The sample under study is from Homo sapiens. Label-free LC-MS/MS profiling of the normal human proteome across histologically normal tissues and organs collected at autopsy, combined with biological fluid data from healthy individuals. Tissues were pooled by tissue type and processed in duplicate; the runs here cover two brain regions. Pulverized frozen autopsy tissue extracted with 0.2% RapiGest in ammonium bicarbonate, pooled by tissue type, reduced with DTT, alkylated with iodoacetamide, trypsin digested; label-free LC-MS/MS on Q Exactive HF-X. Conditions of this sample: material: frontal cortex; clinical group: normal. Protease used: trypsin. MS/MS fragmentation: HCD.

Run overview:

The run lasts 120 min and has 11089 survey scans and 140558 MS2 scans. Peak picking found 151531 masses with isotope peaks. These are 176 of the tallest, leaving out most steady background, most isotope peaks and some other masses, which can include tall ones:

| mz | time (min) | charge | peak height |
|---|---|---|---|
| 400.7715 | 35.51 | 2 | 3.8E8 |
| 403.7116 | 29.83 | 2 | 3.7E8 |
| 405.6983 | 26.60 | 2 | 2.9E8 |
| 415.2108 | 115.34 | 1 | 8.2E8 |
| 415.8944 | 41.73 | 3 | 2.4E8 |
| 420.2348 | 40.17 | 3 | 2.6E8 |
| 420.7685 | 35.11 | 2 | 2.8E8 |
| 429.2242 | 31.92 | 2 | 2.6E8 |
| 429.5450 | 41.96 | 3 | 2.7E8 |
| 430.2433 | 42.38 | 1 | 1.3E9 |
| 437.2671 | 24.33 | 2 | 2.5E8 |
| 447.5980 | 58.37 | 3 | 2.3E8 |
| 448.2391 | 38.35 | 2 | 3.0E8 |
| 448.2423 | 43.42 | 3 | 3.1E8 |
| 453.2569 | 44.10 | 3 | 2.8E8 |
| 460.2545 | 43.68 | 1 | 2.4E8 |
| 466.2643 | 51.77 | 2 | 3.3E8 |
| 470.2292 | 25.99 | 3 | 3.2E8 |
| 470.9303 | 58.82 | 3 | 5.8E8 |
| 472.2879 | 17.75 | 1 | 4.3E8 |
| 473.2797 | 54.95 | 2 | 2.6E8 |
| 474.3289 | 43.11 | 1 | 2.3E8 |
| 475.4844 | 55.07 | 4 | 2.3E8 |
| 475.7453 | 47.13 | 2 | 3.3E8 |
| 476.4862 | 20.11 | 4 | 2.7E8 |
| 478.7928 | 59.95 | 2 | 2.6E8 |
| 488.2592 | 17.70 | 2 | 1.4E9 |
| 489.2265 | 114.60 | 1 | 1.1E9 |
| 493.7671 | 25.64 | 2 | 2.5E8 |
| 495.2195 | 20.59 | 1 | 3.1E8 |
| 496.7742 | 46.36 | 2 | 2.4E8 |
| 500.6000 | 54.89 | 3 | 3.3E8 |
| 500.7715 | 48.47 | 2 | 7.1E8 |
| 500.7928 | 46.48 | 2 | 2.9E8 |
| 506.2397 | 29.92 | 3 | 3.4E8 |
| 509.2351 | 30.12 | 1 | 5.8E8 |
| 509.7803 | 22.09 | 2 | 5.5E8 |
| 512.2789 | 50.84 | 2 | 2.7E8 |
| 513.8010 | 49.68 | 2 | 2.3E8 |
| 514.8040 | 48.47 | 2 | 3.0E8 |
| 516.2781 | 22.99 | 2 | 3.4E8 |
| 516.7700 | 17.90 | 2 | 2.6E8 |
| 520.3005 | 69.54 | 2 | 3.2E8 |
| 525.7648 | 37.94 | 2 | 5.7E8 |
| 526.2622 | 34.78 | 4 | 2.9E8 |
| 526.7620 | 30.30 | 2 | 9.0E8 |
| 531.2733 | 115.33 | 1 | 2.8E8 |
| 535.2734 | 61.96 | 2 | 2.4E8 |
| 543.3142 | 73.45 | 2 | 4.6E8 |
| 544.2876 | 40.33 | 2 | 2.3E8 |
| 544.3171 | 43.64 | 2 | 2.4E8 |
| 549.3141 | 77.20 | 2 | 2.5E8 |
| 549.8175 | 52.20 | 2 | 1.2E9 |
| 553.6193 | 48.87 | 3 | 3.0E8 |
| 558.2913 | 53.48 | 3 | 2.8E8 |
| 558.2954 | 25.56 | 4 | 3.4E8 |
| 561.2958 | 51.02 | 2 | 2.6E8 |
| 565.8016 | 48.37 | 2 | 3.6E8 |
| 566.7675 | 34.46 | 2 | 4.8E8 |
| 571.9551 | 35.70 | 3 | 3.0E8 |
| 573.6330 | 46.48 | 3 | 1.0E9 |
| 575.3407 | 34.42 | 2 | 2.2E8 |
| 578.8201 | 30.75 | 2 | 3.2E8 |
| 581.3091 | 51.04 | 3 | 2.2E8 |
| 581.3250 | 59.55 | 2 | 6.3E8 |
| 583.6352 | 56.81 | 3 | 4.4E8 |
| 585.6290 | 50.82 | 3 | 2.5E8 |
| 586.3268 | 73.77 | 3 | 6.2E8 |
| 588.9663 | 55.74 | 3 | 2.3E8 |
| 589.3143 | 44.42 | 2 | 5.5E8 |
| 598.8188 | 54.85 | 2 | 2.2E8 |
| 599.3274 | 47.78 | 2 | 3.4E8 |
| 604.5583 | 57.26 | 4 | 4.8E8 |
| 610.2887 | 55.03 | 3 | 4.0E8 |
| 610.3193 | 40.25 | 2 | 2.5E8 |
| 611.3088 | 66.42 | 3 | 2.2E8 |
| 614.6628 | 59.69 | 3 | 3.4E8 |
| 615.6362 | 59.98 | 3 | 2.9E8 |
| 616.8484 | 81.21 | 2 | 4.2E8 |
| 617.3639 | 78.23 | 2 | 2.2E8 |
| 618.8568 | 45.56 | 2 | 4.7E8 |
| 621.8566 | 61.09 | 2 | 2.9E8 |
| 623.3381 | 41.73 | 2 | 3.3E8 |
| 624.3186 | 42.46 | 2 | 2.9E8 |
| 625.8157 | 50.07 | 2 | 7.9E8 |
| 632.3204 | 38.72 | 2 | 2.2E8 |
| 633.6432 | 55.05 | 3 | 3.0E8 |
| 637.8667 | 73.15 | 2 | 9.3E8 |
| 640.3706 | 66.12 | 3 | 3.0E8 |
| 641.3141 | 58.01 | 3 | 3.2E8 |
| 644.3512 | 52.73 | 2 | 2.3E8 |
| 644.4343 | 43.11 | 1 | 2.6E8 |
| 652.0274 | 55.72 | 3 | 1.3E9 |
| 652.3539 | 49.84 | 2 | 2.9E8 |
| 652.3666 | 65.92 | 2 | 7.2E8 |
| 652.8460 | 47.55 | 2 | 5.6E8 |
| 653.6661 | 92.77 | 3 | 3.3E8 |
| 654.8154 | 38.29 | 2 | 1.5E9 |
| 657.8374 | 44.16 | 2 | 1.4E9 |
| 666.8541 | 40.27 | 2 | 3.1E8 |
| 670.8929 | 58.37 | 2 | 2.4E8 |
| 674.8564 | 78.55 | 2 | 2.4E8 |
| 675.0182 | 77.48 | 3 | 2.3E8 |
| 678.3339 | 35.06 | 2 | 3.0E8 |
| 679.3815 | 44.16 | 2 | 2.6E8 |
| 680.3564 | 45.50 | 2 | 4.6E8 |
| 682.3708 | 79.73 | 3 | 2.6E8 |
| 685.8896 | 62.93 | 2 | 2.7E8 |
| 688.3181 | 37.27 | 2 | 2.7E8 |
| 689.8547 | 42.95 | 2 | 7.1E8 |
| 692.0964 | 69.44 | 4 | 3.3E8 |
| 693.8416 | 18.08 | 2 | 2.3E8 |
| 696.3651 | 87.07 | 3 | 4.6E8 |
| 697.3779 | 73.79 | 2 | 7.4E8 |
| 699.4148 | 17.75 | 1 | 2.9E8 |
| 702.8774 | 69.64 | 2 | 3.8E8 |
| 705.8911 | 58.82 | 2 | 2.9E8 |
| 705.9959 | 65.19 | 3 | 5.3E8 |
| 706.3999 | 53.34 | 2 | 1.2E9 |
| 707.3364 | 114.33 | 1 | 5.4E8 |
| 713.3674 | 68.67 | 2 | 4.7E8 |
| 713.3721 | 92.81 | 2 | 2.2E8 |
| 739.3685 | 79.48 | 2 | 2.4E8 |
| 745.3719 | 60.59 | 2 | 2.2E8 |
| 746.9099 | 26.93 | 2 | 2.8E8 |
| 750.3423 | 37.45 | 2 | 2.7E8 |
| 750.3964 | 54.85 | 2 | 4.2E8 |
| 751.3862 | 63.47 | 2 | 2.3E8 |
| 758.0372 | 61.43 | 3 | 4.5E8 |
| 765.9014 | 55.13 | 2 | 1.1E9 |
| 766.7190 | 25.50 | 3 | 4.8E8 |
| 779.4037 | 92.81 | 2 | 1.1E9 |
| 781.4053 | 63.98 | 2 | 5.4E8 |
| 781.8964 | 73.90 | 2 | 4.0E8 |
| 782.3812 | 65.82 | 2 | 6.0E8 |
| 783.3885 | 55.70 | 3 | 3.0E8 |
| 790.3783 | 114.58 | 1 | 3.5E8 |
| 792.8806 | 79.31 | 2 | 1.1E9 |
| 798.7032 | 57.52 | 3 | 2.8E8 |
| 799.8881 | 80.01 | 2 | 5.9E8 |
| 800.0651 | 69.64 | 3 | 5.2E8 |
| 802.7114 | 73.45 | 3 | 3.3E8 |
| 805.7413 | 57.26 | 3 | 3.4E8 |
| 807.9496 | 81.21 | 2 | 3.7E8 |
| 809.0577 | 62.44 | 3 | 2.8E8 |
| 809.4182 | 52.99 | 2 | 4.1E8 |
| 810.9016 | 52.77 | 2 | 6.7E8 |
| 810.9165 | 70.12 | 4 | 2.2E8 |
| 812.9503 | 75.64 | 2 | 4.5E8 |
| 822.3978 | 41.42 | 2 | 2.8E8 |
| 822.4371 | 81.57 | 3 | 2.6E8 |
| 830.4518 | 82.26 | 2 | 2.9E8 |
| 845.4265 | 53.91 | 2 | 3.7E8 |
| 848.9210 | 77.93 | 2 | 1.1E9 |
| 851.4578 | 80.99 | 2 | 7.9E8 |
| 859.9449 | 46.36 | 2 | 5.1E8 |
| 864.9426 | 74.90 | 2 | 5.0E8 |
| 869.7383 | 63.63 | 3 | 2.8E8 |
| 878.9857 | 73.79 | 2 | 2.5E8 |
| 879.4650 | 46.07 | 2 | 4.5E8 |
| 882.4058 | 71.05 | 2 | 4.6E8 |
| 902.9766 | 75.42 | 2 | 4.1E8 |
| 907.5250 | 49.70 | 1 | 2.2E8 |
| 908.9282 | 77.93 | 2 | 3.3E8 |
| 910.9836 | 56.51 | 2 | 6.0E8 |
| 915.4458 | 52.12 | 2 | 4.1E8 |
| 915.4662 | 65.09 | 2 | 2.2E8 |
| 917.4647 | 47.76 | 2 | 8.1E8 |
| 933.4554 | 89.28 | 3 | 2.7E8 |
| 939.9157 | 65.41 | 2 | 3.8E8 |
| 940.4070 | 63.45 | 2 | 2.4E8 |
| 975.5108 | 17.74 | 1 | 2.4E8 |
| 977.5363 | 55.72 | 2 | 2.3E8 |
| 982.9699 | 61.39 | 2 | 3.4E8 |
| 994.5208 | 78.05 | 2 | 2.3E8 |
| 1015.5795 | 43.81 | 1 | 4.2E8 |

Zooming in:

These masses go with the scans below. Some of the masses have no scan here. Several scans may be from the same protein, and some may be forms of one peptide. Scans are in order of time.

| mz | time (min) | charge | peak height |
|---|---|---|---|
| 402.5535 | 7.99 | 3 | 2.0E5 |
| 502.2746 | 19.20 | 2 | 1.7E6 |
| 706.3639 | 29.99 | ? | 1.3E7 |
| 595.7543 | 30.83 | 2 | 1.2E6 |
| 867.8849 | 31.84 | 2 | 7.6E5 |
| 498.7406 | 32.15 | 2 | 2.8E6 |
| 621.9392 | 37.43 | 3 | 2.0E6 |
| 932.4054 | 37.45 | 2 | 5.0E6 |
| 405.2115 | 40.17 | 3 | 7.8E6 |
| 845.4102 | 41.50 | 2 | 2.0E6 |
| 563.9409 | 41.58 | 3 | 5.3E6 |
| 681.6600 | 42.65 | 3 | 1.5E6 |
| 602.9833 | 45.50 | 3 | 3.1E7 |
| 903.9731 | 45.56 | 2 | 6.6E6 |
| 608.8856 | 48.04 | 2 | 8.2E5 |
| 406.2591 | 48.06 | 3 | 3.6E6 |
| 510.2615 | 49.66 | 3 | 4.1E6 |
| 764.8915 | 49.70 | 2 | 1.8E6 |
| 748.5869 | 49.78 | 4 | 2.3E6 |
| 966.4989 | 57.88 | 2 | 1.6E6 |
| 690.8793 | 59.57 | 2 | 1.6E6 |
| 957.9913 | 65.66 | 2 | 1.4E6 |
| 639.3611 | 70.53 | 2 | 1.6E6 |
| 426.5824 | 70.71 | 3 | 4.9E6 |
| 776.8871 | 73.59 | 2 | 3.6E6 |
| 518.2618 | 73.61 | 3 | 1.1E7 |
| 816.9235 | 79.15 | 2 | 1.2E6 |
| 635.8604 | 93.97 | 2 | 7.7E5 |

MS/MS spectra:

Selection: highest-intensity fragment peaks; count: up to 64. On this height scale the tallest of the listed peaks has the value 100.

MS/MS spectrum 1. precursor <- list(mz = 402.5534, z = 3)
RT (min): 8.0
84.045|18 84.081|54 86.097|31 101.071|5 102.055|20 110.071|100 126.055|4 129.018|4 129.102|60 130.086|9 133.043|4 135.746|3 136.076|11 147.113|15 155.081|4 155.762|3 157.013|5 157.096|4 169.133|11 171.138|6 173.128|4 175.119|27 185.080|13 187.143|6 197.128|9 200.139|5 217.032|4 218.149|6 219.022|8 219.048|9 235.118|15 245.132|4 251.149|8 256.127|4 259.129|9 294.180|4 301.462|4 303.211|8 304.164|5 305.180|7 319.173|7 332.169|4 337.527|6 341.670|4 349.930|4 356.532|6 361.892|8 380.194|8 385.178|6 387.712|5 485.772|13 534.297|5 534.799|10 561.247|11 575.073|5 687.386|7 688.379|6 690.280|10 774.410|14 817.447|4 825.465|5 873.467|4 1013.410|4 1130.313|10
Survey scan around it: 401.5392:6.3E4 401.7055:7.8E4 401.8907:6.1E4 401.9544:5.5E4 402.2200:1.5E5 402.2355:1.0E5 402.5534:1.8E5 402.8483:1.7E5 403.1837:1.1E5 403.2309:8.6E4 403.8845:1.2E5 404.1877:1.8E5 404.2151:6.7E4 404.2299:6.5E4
Putative peptide: HPPVSPGRTEK via the M+1 peak (high)
Peak assignments:
y1	147.11
y6	687.39
y7	774.41
y7²⁺	387.71
y8	873.47
y9²⁺	485.77
y10²⁺	534.30
y10³⁺	356.53
b2	235.12
b3	332.17
y1-H2O	129.10
y1-NH3	130.09
y2-NH3	259.13
internal PPV	294.18
E-H2O immonium	84.05
K-NH3 immonium	84.08
E immonium	102.06
H immonium	110.07
y10²⁺ 13C	534.80

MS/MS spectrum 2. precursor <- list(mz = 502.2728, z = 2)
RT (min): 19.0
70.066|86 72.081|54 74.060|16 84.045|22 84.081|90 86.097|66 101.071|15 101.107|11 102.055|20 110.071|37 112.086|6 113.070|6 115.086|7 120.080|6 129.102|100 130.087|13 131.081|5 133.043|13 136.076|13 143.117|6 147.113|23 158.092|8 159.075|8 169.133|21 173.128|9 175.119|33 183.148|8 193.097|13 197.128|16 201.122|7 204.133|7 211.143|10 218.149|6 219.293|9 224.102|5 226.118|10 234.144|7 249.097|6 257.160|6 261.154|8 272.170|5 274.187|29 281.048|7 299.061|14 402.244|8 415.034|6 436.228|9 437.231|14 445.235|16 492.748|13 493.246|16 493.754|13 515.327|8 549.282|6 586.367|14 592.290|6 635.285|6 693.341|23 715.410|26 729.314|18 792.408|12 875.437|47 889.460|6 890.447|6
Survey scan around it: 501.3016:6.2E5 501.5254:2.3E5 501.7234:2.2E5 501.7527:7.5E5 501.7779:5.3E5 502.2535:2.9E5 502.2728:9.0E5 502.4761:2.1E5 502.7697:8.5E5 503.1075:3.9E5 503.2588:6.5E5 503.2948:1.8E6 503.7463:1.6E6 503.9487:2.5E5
Putative peptide: KC[+57.0215]EALAVGR (high)
Peak assignments:
y1	175.12
y4	402.24
y5	515.33
y6	586.37
y7	715.41
y8	875.44
y1-NH3	158.09
a1	101.11
p-NH3²⁺	493.75
V immonium	72.08
E-H2O immonium	84.05
K-NH3 immonium	84.08
L/I immonium	86.10
E immonium	102.06
R-NH3 immonium	112.09
C(cam) immonium	133.04

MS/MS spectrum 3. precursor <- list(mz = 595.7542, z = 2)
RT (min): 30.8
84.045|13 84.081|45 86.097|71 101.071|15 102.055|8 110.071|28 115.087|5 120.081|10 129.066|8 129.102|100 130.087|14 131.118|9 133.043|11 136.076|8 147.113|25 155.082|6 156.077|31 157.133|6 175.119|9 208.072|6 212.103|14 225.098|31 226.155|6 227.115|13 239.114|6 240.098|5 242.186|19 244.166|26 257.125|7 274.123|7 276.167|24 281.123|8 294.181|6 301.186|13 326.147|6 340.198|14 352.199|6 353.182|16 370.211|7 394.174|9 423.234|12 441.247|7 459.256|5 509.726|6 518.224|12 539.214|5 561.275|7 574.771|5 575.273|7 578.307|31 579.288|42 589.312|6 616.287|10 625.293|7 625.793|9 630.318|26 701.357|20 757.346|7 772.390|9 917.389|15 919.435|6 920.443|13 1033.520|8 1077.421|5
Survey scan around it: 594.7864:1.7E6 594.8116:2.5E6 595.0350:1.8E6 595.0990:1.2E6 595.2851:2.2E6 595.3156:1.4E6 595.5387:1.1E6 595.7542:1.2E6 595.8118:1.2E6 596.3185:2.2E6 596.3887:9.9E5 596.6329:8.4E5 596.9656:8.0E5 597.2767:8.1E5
Putative peptide: IC[+57.0215]C[+57.0215]YSISC[+57.0215]K (medium)
Peak assignments:
y1	147.11
y3	394.17
y7	917.39
y8	1077.42
y8²⁺	539.21
b2	274.12
y1-H2O	129.10
y1-NH3	130.09
K-NH3 immonium	84.08
L/I immonium	86.10
C(cam) immonium	133.04
Y immonium	136.08

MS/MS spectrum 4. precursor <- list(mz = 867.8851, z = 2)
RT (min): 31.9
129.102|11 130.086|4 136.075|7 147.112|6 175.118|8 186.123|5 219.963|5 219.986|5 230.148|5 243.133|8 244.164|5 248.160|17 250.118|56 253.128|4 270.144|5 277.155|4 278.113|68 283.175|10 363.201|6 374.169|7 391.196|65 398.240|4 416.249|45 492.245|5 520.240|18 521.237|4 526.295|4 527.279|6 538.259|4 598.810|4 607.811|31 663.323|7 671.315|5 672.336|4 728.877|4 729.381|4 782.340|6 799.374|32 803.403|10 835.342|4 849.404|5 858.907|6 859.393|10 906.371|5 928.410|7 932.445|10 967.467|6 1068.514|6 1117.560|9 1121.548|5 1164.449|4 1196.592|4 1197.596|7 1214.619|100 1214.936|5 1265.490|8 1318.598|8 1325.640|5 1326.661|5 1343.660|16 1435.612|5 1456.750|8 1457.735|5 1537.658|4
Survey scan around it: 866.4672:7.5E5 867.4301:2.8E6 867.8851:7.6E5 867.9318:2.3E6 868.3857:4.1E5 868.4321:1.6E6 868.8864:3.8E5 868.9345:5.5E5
Putative peptide: TPTGLTEEAAC[+57.0215]DEGQR (low)
Peak assignments:
y1	175.12
y7	835.34
y8	906.37
y10	1164.45
y11	1265.49
y13	1435.61

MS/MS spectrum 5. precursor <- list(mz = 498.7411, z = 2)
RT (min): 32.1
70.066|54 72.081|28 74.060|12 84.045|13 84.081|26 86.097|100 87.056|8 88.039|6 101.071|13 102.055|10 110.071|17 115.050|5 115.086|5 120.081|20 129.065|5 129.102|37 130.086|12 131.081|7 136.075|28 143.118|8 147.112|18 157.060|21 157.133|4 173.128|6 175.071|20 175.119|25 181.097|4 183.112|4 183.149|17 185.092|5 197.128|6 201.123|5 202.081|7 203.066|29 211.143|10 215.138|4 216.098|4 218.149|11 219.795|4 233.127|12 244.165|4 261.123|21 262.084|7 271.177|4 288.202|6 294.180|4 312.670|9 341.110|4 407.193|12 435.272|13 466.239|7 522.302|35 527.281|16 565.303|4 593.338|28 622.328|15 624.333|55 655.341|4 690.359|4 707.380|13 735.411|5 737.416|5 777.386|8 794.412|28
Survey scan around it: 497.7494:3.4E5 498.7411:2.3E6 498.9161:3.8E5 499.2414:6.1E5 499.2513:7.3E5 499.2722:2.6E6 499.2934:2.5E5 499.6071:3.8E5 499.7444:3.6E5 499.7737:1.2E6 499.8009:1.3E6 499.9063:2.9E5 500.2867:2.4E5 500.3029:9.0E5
Putative peptide: SDSNASFLR (high)
Peak assignments:
y1	175.12
y2	288.20
y3	435.27
y4	522.30
y5	593.34
y6	707.38
y7	794.41
b2	203.07
y2-NH3	271.18
y6-NH3	690.36
y7-NH3	777.39
a2	175.07
L/I immonium	86.10
N immonium	87.06
D immonium	88.04
F immonium	120.08

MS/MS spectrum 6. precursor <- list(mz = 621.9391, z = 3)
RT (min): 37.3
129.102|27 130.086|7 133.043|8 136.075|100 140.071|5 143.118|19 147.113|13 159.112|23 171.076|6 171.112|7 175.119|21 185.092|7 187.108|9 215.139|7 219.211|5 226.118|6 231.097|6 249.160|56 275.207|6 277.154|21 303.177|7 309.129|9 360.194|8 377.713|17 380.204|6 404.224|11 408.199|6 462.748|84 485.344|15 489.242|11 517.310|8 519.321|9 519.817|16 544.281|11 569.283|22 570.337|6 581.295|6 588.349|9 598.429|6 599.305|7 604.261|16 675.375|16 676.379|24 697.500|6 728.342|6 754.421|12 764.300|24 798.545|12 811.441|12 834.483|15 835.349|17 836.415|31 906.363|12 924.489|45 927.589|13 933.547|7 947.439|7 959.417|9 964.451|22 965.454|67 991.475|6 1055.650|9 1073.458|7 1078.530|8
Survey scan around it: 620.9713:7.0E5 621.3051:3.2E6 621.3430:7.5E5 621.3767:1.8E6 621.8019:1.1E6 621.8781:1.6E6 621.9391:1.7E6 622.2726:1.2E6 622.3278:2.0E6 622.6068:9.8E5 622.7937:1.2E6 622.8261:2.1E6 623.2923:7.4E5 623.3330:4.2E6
Putative peptide: ETPTGLTEEAAC[+57.0215]DEGQR (fairly high)
Peak assignments:
y1	175.12
y2	303.18
y3	360.19
y4	489.24
y5	604.26
y6	764.30
y7	835.35
y8	906.36
b2	231.10
b6	599.31
b6-H2O	581.30
C(cam) immonium	133.04
Probably mixed in: SVQETVLPIKK (2+), giving y1 147.11, b2 187.11, y2 275.21, y4 485.34, y5 598.43, y6 697.50, y7 798.55, y8 927.59, y9 1055.65

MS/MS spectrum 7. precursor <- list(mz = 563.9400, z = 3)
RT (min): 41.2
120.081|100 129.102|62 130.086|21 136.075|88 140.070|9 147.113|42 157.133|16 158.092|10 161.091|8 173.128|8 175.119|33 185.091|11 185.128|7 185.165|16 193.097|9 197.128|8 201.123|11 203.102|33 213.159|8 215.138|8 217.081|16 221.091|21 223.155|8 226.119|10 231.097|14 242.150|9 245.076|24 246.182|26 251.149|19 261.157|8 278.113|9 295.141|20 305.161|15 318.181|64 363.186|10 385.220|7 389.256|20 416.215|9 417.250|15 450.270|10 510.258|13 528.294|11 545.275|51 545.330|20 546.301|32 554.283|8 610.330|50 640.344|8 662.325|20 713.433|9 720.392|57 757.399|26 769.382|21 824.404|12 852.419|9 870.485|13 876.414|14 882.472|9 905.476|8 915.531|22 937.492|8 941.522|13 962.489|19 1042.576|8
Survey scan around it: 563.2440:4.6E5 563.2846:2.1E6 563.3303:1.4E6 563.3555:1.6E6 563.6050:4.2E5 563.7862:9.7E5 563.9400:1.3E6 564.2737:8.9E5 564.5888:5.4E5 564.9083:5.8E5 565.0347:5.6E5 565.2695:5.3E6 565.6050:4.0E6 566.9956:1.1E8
Putative peptide: TEGDSSATALFPQTHK (high)
Peak assignments:
y1	147.11
y3	385.22
y5	610.33
y6	757.40
y7	870.49
y8	941.52
y9	1042.58
b2	231.10
y1-H2O	129.10
y1-NH3	130.09
a2	203.10
F immonium	120.08

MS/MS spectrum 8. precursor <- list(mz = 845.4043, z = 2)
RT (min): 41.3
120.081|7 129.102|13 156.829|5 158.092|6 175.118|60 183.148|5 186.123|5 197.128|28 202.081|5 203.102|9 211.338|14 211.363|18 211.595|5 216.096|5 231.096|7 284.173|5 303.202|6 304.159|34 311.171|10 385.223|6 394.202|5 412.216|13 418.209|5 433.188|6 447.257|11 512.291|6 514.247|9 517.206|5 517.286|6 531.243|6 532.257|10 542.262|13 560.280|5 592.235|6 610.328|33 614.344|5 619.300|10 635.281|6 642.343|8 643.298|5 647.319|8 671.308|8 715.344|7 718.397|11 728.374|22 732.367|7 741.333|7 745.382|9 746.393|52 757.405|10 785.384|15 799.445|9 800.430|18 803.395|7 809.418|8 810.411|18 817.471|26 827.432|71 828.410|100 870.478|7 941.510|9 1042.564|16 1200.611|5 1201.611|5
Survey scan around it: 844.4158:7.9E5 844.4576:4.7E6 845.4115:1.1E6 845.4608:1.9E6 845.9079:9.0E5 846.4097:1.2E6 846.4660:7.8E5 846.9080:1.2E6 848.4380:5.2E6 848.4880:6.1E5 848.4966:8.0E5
The same neutral mass as scan 7, in a different charge state and at about the same time. Recurring here: that scan's b2, y3, y5, y6, y7, y8 and y9.
Putative peptide: TEGDSSATALFPQTHK (fairly high)
Peak assignments:
y2	284.17
y3	385.22
y5	610.33
y6	757.41
y7	870.48
y8	941.51
y9	1042.56
b2	231.10
y1-H2O	129.10
a2	203.10
F immonium	120.08

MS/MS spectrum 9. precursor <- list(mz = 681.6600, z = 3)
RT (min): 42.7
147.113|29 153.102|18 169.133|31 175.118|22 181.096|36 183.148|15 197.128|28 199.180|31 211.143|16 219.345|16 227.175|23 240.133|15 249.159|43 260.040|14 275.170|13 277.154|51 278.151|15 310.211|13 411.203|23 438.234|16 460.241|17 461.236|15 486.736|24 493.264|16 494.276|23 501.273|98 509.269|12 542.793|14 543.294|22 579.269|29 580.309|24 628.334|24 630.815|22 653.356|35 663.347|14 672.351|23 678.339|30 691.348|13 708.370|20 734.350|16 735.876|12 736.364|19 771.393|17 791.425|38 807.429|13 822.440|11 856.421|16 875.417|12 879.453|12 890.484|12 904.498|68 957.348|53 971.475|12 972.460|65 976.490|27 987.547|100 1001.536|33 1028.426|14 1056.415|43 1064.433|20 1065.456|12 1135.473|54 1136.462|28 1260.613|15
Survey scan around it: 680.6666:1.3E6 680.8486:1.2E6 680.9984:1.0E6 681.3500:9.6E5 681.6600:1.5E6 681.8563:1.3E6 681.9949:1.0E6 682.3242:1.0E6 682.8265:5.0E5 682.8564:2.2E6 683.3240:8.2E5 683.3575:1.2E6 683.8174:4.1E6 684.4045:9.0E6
Putative peptide: HTGSGEDESGVPVLVTSESR (fairly high)
Peak assignments:
y1	175.12
y5	579.27
y6	678.34
y7	791.43
y8	890.48
y9	987.55
y9²⁺	494.28
b10	957.35
b11	1056.42
b12-H2O	1135.47
a11	1028.43
internal PVL	310.21

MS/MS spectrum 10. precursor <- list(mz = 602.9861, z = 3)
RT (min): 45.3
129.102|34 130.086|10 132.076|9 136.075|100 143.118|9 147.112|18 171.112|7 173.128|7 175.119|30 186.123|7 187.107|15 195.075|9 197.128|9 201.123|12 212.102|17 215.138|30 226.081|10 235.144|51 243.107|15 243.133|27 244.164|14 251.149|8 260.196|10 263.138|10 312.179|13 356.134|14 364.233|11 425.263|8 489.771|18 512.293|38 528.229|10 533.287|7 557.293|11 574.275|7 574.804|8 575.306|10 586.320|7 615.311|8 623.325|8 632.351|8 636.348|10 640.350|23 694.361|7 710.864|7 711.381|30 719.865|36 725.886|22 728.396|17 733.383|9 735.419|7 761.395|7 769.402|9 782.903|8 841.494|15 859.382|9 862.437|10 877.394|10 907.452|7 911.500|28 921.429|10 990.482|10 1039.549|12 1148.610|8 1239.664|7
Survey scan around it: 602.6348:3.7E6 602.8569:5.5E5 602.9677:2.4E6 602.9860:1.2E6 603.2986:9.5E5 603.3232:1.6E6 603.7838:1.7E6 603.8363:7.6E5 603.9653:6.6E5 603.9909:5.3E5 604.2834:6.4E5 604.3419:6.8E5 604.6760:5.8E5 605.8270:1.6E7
Putative peptide: IENPNSLQDQSHALLK (fairly high)
Peak assignments:
y1	147.11
y2	260.20
y8	911.50
y9	1039.55
y11	1239.66
y13²⁺	725.89
y14²⁺	782.90
b2	243.13
y1-H2O	129.10
y1-NH3	130.09
a2	215.14

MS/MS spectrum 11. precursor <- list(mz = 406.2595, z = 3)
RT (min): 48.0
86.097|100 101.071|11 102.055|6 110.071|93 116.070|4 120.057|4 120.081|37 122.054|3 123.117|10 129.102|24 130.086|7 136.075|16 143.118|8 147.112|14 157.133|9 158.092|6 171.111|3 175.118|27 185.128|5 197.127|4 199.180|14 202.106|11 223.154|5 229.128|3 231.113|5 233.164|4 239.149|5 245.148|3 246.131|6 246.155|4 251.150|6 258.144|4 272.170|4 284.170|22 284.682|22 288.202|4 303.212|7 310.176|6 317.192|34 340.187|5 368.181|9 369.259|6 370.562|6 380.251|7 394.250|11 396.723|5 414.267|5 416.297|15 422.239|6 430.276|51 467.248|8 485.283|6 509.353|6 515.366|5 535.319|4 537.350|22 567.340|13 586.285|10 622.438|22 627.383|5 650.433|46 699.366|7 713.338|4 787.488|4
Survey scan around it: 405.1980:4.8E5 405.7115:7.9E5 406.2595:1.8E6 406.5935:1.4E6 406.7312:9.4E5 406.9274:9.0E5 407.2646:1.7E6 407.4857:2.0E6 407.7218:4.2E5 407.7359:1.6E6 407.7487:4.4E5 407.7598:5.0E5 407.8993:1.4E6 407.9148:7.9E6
Putative peptide: VRLPALHIAAR (high)
Peak assignments:
y1	175.12
y2	246.16
y3	317.19
y4	430.28
y5	567.34
y5²⁺	284.17
b3	369.26
b5	537.35
b6	650.43
b7	787.49
b7²⁺	394.25
y1-NH3	158.09
y2-NH3	229.13
b2-NH3	239.15
b2-NH3²⁺	120.08
a5	509.35
a6	622.44
internal AL-CO	157.13
internal AL	185.13
internal LH-CO	223.15
internal LH	251.15
L/I immonium	86.10
H immonium	110.07

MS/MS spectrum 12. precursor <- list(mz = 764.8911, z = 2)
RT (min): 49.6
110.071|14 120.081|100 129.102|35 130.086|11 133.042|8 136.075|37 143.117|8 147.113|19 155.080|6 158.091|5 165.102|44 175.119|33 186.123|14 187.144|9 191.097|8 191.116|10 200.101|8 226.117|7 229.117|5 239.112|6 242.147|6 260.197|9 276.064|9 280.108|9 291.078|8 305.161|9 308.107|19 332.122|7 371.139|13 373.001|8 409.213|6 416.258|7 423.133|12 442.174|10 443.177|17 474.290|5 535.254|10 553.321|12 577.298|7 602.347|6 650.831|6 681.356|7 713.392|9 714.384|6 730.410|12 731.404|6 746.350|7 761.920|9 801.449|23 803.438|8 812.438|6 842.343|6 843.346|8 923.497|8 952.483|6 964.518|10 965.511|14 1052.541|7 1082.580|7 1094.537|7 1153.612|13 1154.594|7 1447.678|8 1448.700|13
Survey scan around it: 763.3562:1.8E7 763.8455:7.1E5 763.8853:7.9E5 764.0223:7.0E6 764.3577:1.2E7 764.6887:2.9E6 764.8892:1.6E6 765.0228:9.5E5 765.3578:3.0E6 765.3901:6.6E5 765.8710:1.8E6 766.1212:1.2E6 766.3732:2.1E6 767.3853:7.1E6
Putative peptide: LDFTEEQIHQIR (fairly high)
Peak assignments:
y1	175.12
y3	416.26
y4	553.32
y7	923.50
y8	1052.54
y9²⁺	577.30
y10²⁺	650.83
b2	229.12
y1-NH3	158.09
H immonium	110.07
F immonium	120.08

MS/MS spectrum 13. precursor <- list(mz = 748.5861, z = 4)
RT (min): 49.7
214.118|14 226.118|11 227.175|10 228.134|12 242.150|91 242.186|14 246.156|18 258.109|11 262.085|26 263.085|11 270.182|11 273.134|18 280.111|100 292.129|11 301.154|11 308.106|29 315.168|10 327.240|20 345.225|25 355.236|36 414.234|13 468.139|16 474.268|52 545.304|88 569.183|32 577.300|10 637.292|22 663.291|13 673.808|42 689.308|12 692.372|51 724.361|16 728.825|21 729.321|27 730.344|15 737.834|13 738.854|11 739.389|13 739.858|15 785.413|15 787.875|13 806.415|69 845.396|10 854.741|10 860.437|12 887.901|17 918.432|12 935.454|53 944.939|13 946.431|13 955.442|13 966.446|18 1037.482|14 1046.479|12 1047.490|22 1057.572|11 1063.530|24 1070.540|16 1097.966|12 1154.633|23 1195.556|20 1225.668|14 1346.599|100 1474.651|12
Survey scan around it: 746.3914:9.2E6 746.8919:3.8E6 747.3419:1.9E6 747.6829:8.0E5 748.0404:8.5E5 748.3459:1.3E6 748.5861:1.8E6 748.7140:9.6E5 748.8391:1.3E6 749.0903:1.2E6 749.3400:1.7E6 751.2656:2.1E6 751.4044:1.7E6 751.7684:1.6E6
Putative peptide: C[+57.0215]FC[+57.0215]MTDDKVDK[+57.0215]TLEQQENFAEVAR (very low) / C[+57.0215]FC[+57.0215]MTDDKVDKTLE[+57.0215]QQENFAEVAR (very low)
Peak assignments (top candidate):
y2	246.16
y3	345.23
y4	474.27
y5	545.30
y6	692.37
y7	806.42
y8	935.45
y14²⁺	860.44
b2	308.11
b3	468.14
y8-NH3	918.43
a2	280.11

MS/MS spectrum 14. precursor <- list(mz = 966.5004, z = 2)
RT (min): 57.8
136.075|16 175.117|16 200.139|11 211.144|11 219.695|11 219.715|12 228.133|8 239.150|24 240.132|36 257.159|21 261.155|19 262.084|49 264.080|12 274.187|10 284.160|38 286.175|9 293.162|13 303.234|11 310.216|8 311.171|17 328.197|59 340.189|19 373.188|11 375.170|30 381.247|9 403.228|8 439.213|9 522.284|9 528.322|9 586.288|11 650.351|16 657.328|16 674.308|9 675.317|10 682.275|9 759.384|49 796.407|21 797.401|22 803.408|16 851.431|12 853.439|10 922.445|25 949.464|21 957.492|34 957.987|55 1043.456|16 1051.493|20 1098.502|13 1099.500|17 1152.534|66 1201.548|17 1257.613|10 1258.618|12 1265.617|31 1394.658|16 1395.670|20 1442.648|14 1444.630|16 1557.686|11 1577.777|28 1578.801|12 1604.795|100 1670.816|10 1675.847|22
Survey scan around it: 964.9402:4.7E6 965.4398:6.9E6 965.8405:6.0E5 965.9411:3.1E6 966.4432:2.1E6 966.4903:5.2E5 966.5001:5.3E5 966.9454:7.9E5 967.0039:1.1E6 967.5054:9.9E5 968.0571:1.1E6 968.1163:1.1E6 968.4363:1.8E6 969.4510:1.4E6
Putative peptide: QKAPLEITEYPC[+57.0215]VEVR (high)
Peak assignments:
y1	175.12
y2	274.19
y3	403.23
y6	759.38
y7	922.45
y8	1051.49
y9	1152.53
y10	1265.62
y11	1394.66
y13	1604.80
y14	1675.85
b2	257.16
b3	328.20
b2-H2O	239.15
b2-NH3	240.13
b3-NH3	311.17
b6-NH3	650.35
p-H2O²⁺	957.49
p-NH3²⁺	957.99
internal KA	200.14
internal PL	211.14
internal PLE	340.19
Y immonium	136.08
y11 13C	1395.67

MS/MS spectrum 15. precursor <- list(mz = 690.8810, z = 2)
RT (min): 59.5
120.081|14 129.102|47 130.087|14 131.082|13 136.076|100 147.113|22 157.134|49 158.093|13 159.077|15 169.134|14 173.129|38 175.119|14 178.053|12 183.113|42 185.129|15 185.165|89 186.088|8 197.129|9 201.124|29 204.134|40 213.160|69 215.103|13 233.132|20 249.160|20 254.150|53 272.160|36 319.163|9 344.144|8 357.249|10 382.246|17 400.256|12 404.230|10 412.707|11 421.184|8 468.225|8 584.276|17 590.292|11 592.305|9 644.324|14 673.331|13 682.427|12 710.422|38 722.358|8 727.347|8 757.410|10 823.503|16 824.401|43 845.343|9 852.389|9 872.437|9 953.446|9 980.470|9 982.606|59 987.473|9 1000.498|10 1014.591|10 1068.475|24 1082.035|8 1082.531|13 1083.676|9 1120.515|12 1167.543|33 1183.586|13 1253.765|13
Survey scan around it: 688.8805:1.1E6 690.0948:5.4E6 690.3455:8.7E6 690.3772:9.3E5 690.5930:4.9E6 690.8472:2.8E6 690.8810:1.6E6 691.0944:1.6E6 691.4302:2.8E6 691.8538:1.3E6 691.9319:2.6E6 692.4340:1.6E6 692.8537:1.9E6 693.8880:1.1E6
Putative peptide: [+57.0215]-GADSGLLPEPVIR (very low)
Peak assignments:
y1	175.12
y6	710.42
y7	823.50
b2	186.09
a2	158.09

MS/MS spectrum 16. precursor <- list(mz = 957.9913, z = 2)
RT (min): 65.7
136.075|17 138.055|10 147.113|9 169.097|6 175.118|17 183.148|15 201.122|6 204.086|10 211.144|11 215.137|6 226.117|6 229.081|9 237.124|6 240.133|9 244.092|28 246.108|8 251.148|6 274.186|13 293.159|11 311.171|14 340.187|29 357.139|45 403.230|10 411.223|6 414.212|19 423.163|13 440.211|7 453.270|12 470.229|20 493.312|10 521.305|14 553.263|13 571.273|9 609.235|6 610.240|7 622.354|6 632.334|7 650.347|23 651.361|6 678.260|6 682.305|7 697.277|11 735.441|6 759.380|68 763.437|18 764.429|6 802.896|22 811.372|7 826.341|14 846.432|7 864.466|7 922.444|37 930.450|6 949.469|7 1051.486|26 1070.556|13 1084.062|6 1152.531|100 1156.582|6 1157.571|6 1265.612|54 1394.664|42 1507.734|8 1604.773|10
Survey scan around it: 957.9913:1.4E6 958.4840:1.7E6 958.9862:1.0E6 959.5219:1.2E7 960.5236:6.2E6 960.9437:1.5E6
Relative to scan 14, this peptide measures about 17.02 Da lighter. Recurring here: scan 14's y3, y6, y7, y8, y9, y10, y11 and y13. Moved by the same mass: that scan's b3 to 311.17.
Putative peptide: [-17.0265]-QKAPLEITEYPC[+57.0215]VEVR (fairly high)
Peak assignments:
y1	175.12
y2	274.19
y3	403.23
y6	759.38
y7	922.44
y8	1051.49
y9	1152.53
y10	1265.61
y11	1394.66
y12	1507.73
y13	1604.77
y13²⁺	802.90
b2	240.13
b3	311.17
b5	521.31
b6	650.35
b7	763.44
b8	864.47
b10	1156.58
b3-H2O	293.16
b6-H2O	632.33
a5	493.31
a6	622.35
a7	735.44
p-NH3²⁺	949.47
internal AP	169.10
internal PL-CO	183.15
internal PL	211.14
internal IT	215.14
internal PLE	340.19
internal APLE	411.22
internal PLEI	453.27
Y immonium	136.08

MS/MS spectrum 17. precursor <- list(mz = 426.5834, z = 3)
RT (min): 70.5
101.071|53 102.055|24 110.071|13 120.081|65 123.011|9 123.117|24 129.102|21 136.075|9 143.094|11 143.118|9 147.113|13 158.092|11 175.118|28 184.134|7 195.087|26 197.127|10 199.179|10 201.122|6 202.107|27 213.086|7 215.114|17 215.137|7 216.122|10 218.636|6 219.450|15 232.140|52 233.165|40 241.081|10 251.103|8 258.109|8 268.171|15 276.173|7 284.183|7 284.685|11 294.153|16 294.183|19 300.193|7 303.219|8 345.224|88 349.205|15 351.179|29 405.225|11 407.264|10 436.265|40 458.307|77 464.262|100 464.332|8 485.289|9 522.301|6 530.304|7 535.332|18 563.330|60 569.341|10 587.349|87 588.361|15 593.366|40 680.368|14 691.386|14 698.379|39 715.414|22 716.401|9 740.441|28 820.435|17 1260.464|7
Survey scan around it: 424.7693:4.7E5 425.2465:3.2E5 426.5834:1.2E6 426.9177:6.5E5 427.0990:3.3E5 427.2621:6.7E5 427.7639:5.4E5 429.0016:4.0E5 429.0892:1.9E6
Putative peptide: GHVGLVQELLGR (high)
Peak assignments:
y1	175.12
y2	232.14
y3	345.22
y4	458.31
y5	587.35
y5²⁺	294.18
y6	715.41
b2	195.09
b3	294.15
b4	351.18
b5	464.26
b6	563.33
b7	691.39
b8	820.44
y1-NH3	158.09
y2-NH3	215.11
y5-H2O	569.34
y6-NH3	698.38
y6-H2O²⁺	349.21
a5	436.27
a6	535.33
internal QE	258.11
Q immonium	101.07
E immonium	102.06
H immonium	110.07

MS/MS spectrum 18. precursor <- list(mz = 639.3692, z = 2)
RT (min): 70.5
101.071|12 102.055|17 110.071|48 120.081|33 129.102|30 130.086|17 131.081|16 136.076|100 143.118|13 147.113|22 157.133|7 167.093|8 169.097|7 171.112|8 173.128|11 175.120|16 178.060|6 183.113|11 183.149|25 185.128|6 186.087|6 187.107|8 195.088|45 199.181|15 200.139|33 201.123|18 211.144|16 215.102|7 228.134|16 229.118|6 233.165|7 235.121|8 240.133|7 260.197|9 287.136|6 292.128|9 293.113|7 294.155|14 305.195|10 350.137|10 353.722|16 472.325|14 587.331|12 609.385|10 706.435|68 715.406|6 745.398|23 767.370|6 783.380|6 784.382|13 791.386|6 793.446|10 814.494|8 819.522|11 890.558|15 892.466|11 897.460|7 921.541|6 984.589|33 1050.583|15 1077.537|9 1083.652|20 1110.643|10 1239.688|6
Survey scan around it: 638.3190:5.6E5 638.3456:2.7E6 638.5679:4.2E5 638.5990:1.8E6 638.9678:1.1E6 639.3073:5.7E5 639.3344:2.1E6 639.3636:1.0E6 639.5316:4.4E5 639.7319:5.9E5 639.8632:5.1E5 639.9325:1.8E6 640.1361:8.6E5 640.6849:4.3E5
The same neutral mass as scan 17, at another charge and at about the same time. Recurring here: scan 17's b2, b3, y1 and y6.
Putative peptide: GHVGLVQELLGR (medium)
Peak assignments:
y1	175.12
y6	715.41
y7	814.49
y9	984.59
y10	1083.65
b2	195.09
b3	294.16
a2	167.09
Q immonium	101.07
E immonium	102.06
H immonium	110.07

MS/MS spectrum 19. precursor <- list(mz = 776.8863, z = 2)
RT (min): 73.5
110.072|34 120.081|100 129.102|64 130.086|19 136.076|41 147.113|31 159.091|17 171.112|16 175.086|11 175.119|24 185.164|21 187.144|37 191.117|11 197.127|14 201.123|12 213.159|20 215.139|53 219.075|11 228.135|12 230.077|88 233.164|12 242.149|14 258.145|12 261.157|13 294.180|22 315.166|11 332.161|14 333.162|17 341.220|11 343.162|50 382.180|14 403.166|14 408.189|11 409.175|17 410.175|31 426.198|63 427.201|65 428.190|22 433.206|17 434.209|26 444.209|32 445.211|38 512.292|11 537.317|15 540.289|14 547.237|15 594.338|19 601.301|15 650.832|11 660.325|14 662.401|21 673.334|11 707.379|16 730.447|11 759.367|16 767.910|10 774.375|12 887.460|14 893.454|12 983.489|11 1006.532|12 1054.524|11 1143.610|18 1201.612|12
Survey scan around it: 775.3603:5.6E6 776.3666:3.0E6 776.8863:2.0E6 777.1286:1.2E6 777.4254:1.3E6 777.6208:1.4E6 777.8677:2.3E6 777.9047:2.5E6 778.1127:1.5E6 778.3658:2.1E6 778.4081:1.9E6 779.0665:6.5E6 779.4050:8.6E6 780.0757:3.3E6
Putative peptide: SGQHHIFSFFAFK (high)
Peak assignments:
y1	147.11
y2	294.18
y4	512.29
y7	893.45
y8	1006.53
y9	1143.61
b4	410.18
b5	547.24
b6	660.33
y1-H2O	129.10
y1-NH3	130.09
a4	382.18
H immonium	110.07
F immonium	120.08

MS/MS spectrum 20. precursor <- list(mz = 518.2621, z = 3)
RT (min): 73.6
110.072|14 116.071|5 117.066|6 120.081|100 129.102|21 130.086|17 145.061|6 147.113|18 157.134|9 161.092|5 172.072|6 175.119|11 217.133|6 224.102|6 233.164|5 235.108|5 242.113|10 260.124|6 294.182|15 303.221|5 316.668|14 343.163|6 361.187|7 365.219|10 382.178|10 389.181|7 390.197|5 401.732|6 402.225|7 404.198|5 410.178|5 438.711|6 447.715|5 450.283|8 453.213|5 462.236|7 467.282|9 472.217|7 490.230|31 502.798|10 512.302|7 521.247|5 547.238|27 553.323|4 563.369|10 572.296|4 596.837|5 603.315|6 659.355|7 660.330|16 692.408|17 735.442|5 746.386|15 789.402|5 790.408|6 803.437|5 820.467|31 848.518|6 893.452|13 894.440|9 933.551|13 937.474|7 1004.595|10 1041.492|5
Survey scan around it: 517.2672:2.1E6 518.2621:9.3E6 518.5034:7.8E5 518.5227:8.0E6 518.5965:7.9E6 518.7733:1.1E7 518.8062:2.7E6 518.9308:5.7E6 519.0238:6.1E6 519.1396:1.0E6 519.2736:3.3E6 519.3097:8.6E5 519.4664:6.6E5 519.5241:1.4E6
The same neutral mass as scan 19, in a different charge state and at about the same time. Recurring here: scan 19's b4, b5, y1, y2 and y7.
Putative peptide: SGQHHIFSFFAFK (high)
Peak assignments:
y1	147.11
y2	294.18
y3	365.22
y5	659.36
y6	746.39
y7	893.45
b2	145.06
b4	410.18
b5	547.24
b7²⁺	404.20
b8²⁺	447.72
b9	1041.49
b9²⁺	521.25
y1-H2O	129.10
y1-NH3	130.09
b8-H2O²⁺	438.71
a2	117.07
internal FS	235.11
internal FSF	382.18
internal SFFA	453.21
H immonium	110.07
F immonium	120.08

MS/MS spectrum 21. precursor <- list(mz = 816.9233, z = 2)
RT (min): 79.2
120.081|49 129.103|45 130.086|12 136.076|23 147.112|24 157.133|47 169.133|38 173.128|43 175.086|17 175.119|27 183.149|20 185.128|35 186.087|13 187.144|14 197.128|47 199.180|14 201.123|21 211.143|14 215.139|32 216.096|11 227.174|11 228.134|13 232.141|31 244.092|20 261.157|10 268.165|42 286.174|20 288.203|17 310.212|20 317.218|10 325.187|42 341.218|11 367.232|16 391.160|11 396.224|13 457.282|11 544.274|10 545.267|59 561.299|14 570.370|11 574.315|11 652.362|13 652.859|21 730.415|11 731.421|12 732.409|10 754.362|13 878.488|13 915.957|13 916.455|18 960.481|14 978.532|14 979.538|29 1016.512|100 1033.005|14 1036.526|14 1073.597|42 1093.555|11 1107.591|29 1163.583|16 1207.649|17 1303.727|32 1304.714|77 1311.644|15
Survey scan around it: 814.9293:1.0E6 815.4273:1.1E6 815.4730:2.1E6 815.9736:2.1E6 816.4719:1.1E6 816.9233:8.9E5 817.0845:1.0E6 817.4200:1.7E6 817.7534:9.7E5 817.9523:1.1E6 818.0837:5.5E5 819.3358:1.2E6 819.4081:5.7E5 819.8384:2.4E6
Putative peptide: LLNEFPNFIPTDGR (high)
Peak assignments:
y1	175.12
y2	232.14
y5	545.27
y9	1016.51
y10	1163.58
b2	227.17
b3	341.22
a2	199.18
internal NEF	391.16
F immonium	120.08

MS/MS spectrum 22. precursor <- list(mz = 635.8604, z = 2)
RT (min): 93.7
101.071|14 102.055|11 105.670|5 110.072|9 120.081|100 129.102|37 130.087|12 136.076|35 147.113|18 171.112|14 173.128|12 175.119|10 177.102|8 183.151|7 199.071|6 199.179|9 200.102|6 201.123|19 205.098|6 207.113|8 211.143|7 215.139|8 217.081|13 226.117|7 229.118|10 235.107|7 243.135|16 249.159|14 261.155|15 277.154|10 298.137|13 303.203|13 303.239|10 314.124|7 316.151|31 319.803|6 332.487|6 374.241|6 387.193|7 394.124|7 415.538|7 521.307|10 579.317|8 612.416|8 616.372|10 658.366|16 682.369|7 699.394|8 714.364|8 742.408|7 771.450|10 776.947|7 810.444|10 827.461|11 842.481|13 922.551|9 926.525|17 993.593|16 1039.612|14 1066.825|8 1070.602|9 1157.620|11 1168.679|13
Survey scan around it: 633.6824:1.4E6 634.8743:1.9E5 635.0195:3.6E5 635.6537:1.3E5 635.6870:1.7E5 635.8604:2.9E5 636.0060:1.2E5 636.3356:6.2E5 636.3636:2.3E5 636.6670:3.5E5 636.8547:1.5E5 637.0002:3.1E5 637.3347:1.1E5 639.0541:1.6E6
Putative peptide: LSDLALHFLNK (high)
Peak assignments:
y1	147.11
y2	261.16
y3	374.24
y4	521.31
y5	658.37
y6	771.45
y7	842.48
y9	1070.60
y10	1157.62
y10²⁺	579.32
b2	201.12
b3	316.15
y1-H2O	129.10
y1-NH3	130.09
b3-H2O	298.14
a2	173.13
H immonium	110.07
F immonium	120.08

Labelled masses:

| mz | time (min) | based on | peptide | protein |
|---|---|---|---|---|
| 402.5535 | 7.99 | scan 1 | HPPVSPGRTEK via the M+1 peak | ANK2 |
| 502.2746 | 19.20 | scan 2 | KC[+57.0215]EALAVGR | ANK2 |
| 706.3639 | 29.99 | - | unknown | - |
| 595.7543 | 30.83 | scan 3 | IC[+57.0215]C[+57.0215]YSISC[+57.0215]K (uncertain) | ARL8B (or a close relative), if the peptide is right |
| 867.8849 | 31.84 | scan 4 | TPTGLTEEAAC[+57.0215]DEGQR (uncertain) | ANK2, if the peptide is right |
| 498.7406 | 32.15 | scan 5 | SDSNASFLR | ANK2 |
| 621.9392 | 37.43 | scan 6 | ETPTGLTEEAAC[+57.0215]DEGQR | ANK2 |
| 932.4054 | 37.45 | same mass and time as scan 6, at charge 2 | ETPTGLTEEAAC[+57.0215]DEGQR | ANK2 |
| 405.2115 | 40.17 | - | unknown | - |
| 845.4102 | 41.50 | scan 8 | TEGDSSATALFPQTHK | ANK2 |
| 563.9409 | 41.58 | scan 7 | TEGDSSATALFPQTHK | ANK2 |
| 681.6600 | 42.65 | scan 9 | HTGSGEDESGVPVLVTSESR | ANK2 |
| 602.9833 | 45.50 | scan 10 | IENPNSLQDQSHALLK | ANK2 |
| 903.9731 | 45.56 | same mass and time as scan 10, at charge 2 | IENPNSLQDQSHALLK | ANK2 |
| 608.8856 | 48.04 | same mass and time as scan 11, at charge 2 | VRLPALHIAAR | ANK2 (or a close relative) |
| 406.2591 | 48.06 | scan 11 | VRLPALHIAAR | ANK2 (or a close relative) |
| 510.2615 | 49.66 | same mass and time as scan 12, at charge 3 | LDFTEEQIHQIR | ANK2 |
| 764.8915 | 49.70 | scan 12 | LDFTEEQIHQIR | ANK2 |
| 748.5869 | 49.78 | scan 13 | C[+57.0215]FC[+57.0215]MTDDKVDK[+57.0215]TLEQQENFAEVAR (only a guess) | ANK2, if the peptide is right |
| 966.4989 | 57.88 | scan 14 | QKAPLEITEYPC[+57.0215]VEVR | ANK2 |
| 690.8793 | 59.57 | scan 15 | [+57.0215]-GADSGLLPEPVIR (only a guess) | ANK2, if the peptide is right |
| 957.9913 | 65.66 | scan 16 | [-17.0265]-QKAPLEITEYPC[+57.0215]VEVR | ANK2 |
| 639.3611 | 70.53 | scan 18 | GHVGLVQELLGR (uncertain) | ANK2, if the peptide is right |
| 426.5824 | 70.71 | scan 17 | GHVGLVQELLGR | ANK2 |
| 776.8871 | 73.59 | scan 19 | SGQHHIFSFFAFK | ANK2 |
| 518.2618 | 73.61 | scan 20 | SGQHHIFSFFAFK | ANK2 |
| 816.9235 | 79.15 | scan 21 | LLNEFPNFIPTDGR | CNTN2 |
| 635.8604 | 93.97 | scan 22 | LSDLALHFLNK | CCT4 |

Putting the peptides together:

- Scans 1, 2, 5, 6, 7, 8, 9, 10, 11, 12, 14, 16, 17, 19 and 20: 12 peptides of Ankyrin-2 (ANK2, Q01484). These scans cover residues 29-37, 75-86, 191-201, 1395-1407, 1605-1620, 1665-1673, 1925-1935, 2338-2354, 2639-2658, 3591-3618 and 3731-3746 of its 3957 residues. 1 of the peptides could also come from a close relative. Scans 4, 13, 15 and 18 may belong here too.